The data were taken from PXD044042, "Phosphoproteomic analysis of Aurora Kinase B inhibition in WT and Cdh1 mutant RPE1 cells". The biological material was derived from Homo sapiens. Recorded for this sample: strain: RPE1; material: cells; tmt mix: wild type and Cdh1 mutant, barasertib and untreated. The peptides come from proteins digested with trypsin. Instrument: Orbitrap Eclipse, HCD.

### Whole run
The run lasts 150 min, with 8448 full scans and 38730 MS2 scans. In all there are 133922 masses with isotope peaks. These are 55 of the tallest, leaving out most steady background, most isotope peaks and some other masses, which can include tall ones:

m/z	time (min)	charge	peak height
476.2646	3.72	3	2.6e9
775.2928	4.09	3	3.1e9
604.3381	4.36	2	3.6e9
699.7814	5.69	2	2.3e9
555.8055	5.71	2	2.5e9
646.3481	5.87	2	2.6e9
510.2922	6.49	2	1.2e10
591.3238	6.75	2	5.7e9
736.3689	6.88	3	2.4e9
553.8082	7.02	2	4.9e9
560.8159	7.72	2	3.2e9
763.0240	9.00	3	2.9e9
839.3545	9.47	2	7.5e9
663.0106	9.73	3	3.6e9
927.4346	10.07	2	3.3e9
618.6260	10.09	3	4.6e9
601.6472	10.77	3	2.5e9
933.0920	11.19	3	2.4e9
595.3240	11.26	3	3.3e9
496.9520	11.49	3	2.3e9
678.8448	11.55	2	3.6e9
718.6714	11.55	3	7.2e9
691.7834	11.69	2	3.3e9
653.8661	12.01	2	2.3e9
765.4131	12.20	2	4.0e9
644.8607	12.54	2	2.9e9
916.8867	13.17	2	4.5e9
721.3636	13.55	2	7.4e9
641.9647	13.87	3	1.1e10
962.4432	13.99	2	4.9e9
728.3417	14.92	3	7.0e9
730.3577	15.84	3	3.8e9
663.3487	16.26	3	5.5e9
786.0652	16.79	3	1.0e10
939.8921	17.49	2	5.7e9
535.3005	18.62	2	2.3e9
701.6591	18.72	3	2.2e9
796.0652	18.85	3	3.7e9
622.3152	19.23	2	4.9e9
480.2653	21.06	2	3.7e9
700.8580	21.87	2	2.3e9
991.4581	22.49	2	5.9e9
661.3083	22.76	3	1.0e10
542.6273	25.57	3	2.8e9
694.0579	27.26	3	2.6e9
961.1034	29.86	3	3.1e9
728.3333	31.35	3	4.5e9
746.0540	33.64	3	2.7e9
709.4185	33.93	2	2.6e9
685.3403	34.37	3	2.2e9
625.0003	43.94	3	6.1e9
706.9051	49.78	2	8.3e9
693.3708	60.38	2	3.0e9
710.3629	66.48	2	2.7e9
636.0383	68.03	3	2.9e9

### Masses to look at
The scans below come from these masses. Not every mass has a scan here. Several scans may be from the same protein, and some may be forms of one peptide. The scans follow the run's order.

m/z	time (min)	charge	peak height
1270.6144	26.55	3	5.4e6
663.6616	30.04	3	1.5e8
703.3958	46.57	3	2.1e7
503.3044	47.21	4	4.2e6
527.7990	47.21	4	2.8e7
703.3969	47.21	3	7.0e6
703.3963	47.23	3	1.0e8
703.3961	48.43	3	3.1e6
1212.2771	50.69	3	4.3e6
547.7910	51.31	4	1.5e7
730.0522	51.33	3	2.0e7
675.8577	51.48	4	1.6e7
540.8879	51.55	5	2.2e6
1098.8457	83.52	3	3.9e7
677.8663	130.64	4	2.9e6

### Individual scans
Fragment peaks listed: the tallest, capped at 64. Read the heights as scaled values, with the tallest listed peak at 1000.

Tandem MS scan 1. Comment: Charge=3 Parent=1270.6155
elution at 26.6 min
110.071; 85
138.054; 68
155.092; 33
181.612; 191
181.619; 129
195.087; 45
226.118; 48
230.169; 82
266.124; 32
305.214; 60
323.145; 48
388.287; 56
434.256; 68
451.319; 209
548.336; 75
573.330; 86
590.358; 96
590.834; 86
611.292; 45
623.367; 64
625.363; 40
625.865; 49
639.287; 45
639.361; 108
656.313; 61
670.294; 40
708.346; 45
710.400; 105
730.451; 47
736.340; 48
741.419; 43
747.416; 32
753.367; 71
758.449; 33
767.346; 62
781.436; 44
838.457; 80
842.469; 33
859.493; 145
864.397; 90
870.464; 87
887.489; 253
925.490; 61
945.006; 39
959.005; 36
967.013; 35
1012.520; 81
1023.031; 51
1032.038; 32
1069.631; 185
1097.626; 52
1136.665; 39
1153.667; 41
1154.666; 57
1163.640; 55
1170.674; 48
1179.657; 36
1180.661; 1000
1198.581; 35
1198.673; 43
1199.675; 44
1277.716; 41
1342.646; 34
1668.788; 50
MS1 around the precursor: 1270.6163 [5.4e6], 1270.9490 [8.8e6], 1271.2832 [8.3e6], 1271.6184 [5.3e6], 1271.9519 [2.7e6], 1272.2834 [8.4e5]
Assigned peaks: 1180.661 b8-H3PO4, 887.489 b5, 451.319 y1, 1069.631 a7, 859.493 a5, 639.361 b9-H3PO4^2, 710.400 y4, 590.358 b2, 870.464 b5-NH3, 573.330 b2-NH3, 590.834 b8-H3PO4^2, 110.071 immonium H, 1012.520 y8, 838.457 y6, 548.336 y2-H2O, 434.256 b1, 623.367 y3, 925.490 y7, 305.214 intact tag, 1097.626 b7, 1668.788 y15, 323.145 internal GHQ, 226.118 internal QP, 730.451 a4, 639.287 internal PPSYGH, 195.087 internal GH, 781.436 y5, 741.419 b4-NH3, 1277.716 b9-H3PO4, 670.294 internal PSYGHQ, 1198.581 y10, 1342.646 y12, 758.449 b4, 266.124 internal HQ
Match: [TMTpro]-ERPAEPLT[Phospho]PPPSYGHQPQTGSGESSGASGDK[TMTpro] (moderate, 80%); [TMTpro]-ERPAEPLTPPPS[Phospho]YGHQPQTGSGESSGASGDK[TMTpro] (very weak, 15%); [TMTpro]-ERPAEPLTPPPSY[Phospho]GHQPQTGSGESSGASGDK[TMTpro] (very weak, 5%)
Localization is not certain.
Protein: Transforming growth factor beta-1-induced transcript 1 protein (TGFB1I1, O43294)

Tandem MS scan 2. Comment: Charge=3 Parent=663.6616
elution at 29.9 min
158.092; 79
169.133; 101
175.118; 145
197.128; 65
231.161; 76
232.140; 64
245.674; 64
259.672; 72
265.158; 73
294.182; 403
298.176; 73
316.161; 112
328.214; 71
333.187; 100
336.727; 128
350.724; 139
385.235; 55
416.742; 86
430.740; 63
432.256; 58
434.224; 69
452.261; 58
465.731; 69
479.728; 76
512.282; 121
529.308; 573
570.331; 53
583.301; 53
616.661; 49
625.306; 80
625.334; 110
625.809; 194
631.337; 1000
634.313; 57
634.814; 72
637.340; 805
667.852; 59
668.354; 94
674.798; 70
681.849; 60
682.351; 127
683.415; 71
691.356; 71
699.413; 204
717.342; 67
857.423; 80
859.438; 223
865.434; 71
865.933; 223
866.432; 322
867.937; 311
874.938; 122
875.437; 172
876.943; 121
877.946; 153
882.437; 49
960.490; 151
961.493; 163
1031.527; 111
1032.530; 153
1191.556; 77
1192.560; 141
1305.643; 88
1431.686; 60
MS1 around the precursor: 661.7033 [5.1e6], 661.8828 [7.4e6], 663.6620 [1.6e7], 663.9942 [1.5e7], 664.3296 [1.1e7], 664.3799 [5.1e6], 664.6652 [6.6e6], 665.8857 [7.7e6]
Assigned peaks: 529.308 y5, 294.182 b3-H3PO4^2, 859.438 y8, 699.413 y7, 961.493 y9+i, 960.490 y9, 175.118 y1, 350.724 b4-H3PO4^2, 512.282 y5-NH3, 316.161 y3-NH3, 1031.527 y10, 333.187 y3, 625.306 b9-H3PO4^2, 158.092 y1-NH3, 1191.556 y11, 231.161 b1^2, 479.728 b5^2, 265.158 y5^2, 298.176 internal PVT, 259.672 b2^2, 232.140 y2, 430.740 b5-H3PO4^2, 681.849 b10-H3PO4^2, 432.256 y4
Match: [TMTpro]-RGS[Phospho]LC[Carbamidomethyl]ATC[Carbamidomethyl]GLPVTGR (very strong, 99%)
Protein: Transforming growth factor beta-1-induced transcript 1 protein (TGFB1I1, O43294)

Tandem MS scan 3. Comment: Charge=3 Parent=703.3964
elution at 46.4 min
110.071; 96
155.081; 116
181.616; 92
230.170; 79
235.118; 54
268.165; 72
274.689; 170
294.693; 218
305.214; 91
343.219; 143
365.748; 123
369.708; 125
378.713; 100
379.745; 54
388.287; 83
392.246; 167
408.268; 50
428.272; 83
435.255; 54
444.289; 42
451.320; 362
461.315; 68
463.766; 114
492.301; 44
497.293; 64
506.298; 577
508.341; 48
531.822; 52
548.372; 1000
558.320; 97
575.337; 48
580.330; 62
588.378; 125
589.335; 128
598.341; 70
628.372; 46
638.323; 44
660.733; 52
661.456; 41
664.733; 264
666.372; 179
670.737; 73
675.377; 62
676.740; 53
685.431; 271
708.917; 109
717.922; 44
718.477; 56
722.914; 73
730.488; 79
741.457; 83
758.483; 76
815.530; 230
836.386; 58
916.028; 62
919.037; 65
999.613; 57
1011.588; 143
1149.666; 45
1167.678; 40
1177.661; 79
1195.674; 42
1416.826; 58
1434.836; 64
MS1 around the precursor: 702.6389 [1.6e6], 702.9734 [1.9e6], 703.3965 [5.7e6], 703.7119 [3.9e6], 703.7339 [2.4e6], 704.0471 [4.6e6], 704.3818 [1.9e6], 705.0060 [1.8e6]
Assigned peaks: 548.372 y2, 506.298 b7-H3PO4^2, 451.320 y1, 815.530 y5, 274.689 y2^2, 1011.588 b7-H3PO4, 155.081 internal PG, 305.214 intact tag, 741.457 b4-NH3, 428.272 b5^2, 730.488 a4, 758.483 b4, 670.737 prec-H3PO4^3, 268.165 internal PGL, 598.341 b9-H3PO4^2, 461.315 b1, 675.377 b11-H3PO4^2, 999.613 y7, 718.477 y4, 379.745 b4^2, 408.268 y5^2, 628.372 b3-NH3, 638.323 b9-H2O^2, 1195.674 b9-H3PO4, 661.456 y3
Match: [TMTpro]-RPSLPSS[Phospho]PSPGLPK[TMTpro] (strong, 90%); [TMTpro]-RPSLPS[Phospho]SPSPGLPK[TMTpro] (very weak, 5%)
Localization is not certain.
Protein: Transforming growth factor beta-1-induced transcript 1 protein (TGFB1I1, O43294)

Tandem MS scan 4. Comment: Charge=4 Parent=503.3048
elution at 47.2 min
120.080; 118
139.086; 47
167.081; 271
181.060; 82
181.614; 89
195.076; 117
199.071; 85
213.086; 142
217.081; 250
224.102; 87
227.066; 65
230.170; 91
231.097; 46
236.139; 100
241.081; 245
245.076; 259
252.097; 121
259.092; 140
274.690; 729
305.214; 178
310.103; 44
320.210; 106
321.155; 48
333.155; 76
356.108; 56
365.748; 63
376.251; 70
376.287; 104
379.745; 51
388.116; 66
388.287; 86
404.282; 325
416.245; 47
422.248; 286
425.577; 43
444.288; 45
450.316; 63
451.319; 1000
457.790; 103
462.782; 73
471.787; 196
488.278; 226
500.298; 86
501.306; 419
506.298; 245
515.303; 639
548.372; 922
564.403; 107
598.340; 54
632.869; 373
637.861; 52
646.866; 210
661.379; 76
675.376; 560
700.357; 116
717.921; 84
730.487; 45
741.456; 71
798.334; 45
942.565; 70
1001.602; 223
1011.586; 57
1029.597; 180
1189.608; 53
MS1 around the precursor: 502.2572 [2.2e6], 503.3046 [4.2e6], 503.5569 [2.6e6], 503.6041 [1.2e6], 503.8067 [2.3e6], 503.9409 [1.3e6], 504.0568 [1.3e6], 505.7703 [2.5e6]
Against scan 3, this peptide measures about 97.98 Da lighter. Recurring here: scan 3's b4^2, y1, y2 and y2^2.
Assigned peaks: 451.319 y1, 548.372 y2, 274.690 y2^2, 515.303 b7^2, 675.376 b11^2, 167.081 internal PS[Dehydrated], 506.298 b7-H2O^2, 1001.602 a7, 646.866 b10^2, 471.787 b6^2, 1029.597 b7, 305.214 intact tag, 224.102 internal S[Dehydrated]PG, 717.921 y12-H2O^2, 462.782 b6-H2O^2, 741.456 b4-NH3, 942.565 b6, 1011.586 b7-H2O, 598.340 b9^2, 637.861 b10-H2O^2, 379.745 b4^2, 321.155 internal PS[Dehydrated]PG, 139.086 internal PS[Dehydrated]-CO
Match: [TMTpro]-RPSLPSSPS[Dehydrated]PGLPK[TMTpro] (moderate, 80%)
Protein: Transforming growth factor beta-1-induced transcript 1 protein (TGFB1I1, O43294), if the peptide is right

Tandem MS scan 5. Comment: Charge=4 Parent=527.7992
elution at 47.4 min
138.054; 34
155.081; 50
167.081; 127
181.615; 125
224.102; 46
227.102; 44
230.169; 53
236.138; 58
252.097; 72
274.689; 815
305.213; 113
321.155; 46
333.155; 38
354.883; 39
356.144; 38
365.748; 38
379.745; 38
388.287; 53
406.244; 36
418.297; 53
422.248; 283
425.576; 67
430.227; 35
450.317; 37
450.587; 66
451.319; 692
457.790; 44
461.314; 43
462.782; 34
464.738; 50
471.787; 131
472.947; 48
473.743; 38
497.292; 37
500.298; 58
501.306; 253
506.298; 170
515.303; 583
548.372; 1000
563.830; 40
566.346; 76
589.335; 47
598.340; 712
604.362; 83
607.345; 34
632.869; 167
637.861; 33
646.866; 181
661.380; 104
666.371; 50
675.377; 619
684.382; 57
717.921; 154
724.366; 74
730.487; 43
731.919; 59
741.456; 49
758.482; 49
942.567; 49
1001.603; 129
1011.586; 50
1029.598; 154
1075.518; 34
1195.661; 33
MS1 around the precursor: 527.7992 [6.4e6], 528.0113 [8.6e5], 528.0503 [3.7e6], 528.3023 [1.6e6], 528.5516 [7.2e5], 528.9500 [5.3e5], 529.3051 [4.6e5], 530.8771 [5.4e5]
The same neutral mass as scan 3, at another charge. A modification may sit on another residue here, which would move the fragments between the two sites. Recurring here: scan 3's b1, b4, b4^2, y1, y2 and y2^2.
Assigned peaks: 548.372 y2, 274.689 y2^2, 598.340 b9-H3PO4^2, 451.319 y1, 675.377 b11-H3PO4^2, 515.303 b7^2, 646.866 b10-H3PO4^2, 506.298 b7-H2O^2, 1029.598 b7, 471.787 b6^2, 1001.603 a7, 305.213 intact tag, 724.366 b11^2, 731.919 b12-H3PO4^2, 155.081 internal PG, 1011.586 b7-H2O, 741.456 b4-NH3, 758.482 b4, 942.567 b6, 461.314 b1, 730.487 a4, 563.830 b8^2, 379.745 b4^2, 462.782 b6-H2O^2
Match: [TMTpro]-RPSLPSSPS[Phospho]PGLPK[TMTpro] (very strong, 99%)
Protein: Transforming growth factor beta-1-induced transcript 1 protein (TGFB1I1, O43294)

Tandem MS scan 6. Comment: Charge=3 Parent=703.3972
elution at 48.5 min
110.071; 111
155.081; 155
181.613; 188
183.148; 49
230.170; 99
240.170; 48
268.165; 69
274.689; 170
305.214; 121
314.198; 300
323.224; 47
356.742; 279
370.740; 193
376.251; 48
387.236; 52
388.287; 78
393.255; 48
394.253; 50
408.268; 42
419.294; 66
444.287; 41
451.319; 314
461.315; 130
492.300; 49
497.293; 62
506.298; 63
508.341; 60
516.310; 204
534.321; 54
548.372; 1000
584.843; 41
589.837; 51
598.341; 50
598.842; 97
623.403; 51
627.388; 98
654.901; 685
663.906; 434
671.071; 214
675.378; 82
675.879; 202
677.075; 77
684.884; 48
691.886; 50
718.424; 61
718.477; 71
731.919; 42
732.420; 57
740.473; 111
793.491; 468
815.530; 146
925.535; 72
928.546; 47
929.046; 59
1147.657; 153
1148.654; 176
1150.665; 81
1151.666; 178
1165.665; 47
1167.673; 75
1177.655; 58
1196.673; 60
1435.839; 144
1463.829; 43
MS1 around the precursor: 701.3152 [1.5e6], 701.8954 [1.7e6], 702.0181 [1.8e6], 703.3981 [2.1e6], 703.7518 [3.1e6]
The same neutral mass as scan 5, at another charge. A modification may sit on another residue here, which would move the fragments between the two sites. Recurring here: that scan's b1, y1, y2 and y2^2.
Assigned peaks: 548.372 y2, 451.319 y1, 314.198 b3-H3PO4^2, 370.740 b4-H3PO4^2, 274.689 y2^2, 815.530 y5, 461.315 b1, 305.214 intact tag, 740.473 b4-H3PO4, 627.388 b3-H3PO4, 675.378 b11-H3PO4^2, 718.477 y4, 268.165 internal PGL, 506.298 b7-H3PO4^2, 732.420 b12-H3PO4^2+i, 598.341 b9-H3PO4^2, 408.268 y5^2, 731.919 b12-H3PO4^2
Match: [TMTpro]-RPS[Phospho]LPSSPSPGLPK[TMTpro] (very strong, 98%)
Protein: Transforming growth factor beta-1-induced transcript 1 protein (TGFB1I1, O43294)

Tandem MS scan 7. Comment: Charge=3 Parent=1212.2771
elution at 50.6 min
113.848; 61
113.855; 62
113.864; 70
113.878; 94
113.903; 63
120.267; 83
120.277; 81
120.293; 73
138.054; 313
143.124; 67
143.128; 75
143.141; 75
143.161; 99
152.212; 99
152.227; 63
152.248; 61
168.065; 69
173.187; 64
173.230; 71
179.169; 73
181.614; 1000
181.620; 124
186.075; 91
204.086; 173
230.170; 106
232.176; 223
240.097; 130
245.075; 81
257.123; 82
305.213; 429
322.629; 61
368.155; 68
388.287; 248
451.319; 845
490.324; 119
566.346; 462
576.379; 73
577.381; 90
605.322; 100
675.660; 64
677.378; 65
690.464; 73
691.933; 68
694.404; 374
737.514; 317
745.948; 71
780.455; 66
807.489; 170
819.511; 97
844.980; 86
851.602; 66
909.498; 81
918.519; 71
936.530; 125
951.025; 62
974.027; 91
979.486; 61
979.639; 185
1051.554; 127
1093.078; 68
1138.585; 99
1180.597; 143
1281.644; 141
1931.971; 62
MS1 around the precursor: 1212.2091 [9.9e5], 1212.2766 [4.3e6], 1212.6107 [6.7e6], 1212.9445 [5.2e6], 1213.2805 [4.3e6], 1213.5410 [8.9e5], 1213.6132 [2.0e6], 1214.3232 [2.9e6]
Assigned peaks: no ion series assigned
Match: none found

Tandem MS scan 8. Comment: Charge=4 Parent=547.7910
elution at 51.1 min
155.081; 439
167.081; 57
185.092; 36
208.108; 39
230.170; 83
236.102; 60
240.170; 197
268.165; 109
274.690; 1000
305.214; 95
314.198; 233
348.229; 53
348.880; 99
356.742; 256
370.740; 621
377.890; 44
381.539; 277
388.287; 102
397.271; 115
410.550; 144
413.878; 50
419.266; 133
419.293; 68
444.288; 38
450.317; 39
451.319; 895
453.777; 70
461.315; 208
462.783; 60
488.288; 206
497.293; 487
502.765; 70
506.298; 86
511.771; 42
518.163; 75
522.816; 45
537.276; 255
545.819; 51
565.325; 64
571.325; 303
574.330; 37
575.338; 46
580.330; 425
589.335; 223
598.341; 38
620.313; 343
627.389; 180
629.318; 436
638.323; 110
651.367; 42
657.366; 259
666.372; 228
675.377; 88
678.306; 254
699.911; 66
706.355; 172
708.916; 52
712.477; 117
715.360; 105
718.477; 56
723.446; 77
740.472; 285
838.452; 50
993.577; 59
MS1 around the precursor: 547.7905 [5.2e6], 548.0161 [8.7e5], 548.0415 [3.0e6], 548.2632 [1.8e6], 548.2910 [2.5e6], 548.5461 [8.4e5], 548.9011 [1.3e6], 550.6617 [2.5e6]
Relative to scan 6, this peptide measures about 79.97 Da heavier. Recurring here: that scan's b1, y1, y2^2 and y4.
Assigned peaks: 274.690 y2^2, 451.319 y1, 370.740 b4-H3PO4^2, 740.472 b4-H3PO4, 678.306 b9-H2O^2, 314.198 b3-H3PO4^2, 461.315 b1, 627.389 b3-H3PO4, 419.266 b5-H3PO4^2, 638.323 b9-H3PO4^2, 268.165 internal PGL, 715.360 b11-H3PO4^2, 305.214 intact tag, 506.298 b7-H3PO4^2, 502.765 b6-H2O^2, 462.783 b6-H3PO4^2, 718.477 y4, 838.452 b4, 511.771 b6^2
Match: [TMTpro]-RPS[Phospho]LPSSPS[Phospho]PGLPK[TMTpro] (moderate, 80%); [TMTpro]-RPS[Phospho]LPSS[Phospho]PSPGLPK[TMTpro] (very weak, 15%)
Localization is not certain.
Protein: Transforming growth factor beta-1-induced transcript 1 protein (TGFB1I1, O43294)

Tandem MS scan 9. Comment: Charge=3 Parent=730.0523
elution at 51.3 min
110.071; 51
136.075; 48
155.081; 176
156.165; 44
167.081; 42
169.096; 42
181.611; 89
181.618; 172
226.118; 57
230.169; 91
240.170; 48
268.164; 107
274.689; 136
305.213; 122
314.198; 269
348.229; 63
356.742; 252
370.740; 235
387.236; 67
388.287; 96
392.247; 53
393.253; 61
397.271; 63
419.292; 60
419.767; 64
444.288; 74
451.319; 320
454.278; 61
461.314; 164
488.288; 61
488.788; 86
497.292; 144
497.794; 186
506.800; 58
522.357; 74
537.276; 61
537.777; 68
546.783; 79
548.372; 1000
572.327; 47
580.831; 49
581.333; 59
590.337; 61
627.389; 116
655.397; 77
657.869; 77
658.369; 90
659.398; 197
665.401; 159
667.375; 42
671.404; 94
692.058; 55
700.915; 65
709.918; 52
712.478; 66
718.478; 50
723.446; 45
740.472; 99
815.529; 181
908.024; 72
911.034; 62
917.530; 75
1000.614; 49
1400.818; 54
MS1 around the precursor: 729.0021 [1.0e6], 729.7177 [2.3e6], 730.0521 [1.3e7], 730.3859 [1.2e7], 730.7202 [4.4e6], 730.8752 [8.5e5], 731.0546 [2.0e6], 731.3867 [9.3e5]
Compared with scan 6, this peptide measures about 79.97 Da heavier. Recurring here: scan 6's b1, y1, y2, y2^2, y4 and y5.
Assigned peaks: 548.372 y2, 451.319 y1, 314.198 b3-H3PO4^2, 370.740 b4-H3PO4^2, 815.529 y5, 461.314 b1, 274.689 y2^2, 305.213 intact tag, 627.389 b3-H3PO4, 268.164 internal PGL, 740.472 b4-H3PO4, 718.478 y4
Match: [TMTpro]-RPS[Phospho]LPSS[Phospho]PSPGLPK[TMTpro] (weak, 50%); [TMTpro]-RPS[Phospho]LPSSPS[Phospho]PGLPK[TMTpro] (very weak, 30%); [TMTpro]-RPS[Phospho]LPS[Phospho]SPSPGLPK[TMTpro] (very weak, 15%)
Localization is not certain.
Protein: Transforming growth factor beta-1-induced transcript 1 protein (TGFB1I1, O43294)

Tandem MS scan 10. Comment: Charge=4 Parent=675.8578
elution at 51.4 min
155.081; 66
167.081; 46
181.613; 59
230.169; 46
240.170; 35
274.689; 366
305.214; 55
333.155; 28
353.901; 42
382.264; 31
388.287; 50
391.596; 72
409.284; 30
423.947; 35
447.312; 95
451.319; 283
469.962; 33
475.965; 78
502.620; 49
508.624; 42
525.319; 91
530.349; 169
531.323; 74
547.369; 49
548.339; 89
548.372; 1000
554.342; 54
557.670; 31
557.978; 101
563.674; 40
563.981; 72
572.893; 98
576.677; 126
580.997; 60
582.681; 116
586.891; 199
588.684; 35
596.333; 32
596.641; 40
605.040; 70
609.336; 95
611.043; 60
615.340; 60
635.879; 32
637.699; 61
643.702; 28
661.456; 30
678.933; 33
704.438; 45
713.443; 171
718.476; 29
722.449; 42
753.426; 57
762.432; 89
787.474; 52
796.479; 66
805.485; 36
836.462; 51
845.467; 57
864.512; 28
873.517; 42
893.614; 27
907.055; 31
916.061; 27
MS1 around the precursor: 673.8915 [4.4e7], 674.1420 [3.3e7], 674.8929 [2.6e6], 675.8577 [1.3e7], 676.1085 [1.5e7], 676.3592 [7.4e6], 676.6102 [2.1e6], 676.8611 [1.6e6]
Compared with scan 6, this peptide measures about 592.23 Da heavier. Recurring here: scan 6's y1, y2, y2^2 and y4.
Assigned peaks: 548.372 y2, 274.689 y2^2, 451.319 y1, 586.891 b5-H3PO4^2, 530.349 b4-H3PO4^2, 447.312 b2^2, 762.432 b8-H3PO4^2, 155.081 internal PG, 305.214 intact tag, 678.933 b7-H3PO4^2, 635.879 b5^2, 661.456 y3, 718.476 y4, 893.614 b2
Match: [TMTpro]-K[TMTpro]RPS[Phospho]LPSS[Phospho]PS[Phospho]PGLPK[TMTpro] (strong, 95%)
Protein: Transforming growth factor beta-1-induced transcript 1 protein (TGFB1I1, O43294)

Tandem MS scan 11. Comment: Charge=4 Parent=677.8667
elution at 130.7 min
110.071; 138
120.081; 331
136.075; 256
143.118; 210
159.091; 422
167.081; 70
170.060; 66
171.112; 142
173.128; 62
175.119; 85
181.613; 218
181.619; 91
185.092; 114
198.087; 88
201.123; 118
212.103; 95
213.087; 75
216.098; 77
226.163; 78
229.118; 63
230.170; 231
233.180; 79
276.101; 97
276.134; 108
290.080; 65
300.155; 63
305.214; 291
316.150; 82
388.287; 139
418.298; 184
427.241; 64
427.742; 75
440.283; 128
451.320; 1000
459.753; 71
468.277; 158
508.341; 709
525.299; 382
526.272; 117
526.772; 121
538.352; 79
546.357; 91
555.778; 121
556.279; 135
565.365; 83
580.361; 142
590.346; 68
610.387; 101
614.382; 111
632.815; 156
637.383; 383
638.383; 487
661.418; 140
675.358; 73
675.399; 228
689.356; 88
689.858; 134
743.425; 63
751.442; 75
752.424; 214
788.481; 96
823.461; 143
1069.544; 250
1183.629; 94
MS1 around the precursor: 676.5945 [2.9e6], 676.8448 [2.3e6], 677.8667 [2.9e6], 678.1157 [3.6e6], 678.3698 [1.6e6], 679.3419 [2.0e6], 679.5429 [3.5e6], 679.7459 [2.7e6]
Assigned peaks: 451.320 y1, 508.341 y2, 638.383 b3, 159.091 immonium W, 637.383 y3, 525.299 b2, 120.081 immonium F, 305.214 intact tag, 136.075 immonium Y, 1069.544 b7, 752.424 b4, 143.118 internal GI-CO, 468.277 b1, 823.461 y4, 171.112 internal GI, 440.283 a1, 201.123 internal TV, 276.134 internal FQ, 610.387 a3, 198.087 internal NT-H2O, 316.150 internal TVD, 226.163 y1^2, 216.098 internal NT, 229.118 internal DI, 173.128 internal TV-CO
Match: [TMTpro]-YGINTTDIFQTVDLWEGK[TMTpro] (very strong, 99%)
Protein: Transgelin-2 (TAGLN2, P37802)

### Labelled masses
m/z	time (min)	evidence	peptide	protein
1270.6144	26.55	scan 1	[TMTpro]-ERPAEPLT[Phospho]PPPSYGHQPQTGSGESSGASGDK[TMTpro] (site uncertain)	TGFB1I1
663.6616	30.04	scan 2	[TMTpro]-RGS[Phospho]LC[Carbamidomethyl]ATC[Carbamidomethyl]GLPVTGR	TGFB1I1
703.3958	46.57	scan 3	[TMTpro]-RPSLPSS[Phospho]PSPGLPK[TMTpro] (site uncertain)	TGFB1I1
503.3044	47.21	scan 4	[TMTpro]-RPSLPSSPS[Dehydrated]PGLPK[TMTpro] (uncertain)	TGFB1I1, if the peptide is right
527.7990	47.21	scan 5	[TMTpro]-RPSLPSSPS[Phospho]PGLPK[TMTpro]	TGFB1I1
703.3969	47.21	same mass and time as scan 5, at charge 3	[TMTpro]-RPSLPSSPS[Phospho]PGLPK[TMTpro]	TGFB1I1
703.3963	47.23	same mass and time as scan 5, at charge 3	[TMTpro]-RPSLPSSPS[Phospho]PGLPK[TMTpro]	TGFB1I1
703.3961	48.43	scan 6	[TMTpro]-RPS[Phospho]LPSSPSPGLPK[TMTpro]	TGFB1I1
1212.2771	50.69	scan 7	not assigned	-
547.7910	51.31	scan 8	[TMTpro]-RPS[Phospho]LPSSPS[Phospho]PGLPK[TMTpro] (site uncertain)	TGFB1I1
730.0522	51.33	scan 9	[TMTpro]-RPS[Phospho]LPSS[Phospho]PSPGLPK[TMTpro] (site uncertain)	TGFB1I1
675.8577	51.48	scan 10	[TMTpro]-K[TMTpro]RPS[Phospho]LPSS[Phospho]PS[Phospho]PGLPK[TMTpro]	TGFB1I1
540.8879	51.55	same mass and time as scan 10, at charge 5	[TMTpro]-K[TMTpro]RPS[Phospho]LPSS[Phospho]PS[Phospho]PGLPK[TMTpro]	TGFB1I1
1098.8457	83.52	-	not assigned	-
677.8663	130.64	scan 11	[TMTpro]-YGINTTDIFQTVDLWEGK[TMTpro]	TAGLN2

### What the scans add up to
- Scans 1, 2, 3, 5, 6, 8, 9 and 10: 4 peptides of Transforming growth factor beta-1-induced transcript 1 protein (TGFB1I1, O43294). These scans cover residues 26-56, 134-148 and 401-415 of its 461 residues. Scan 4 may belong here too.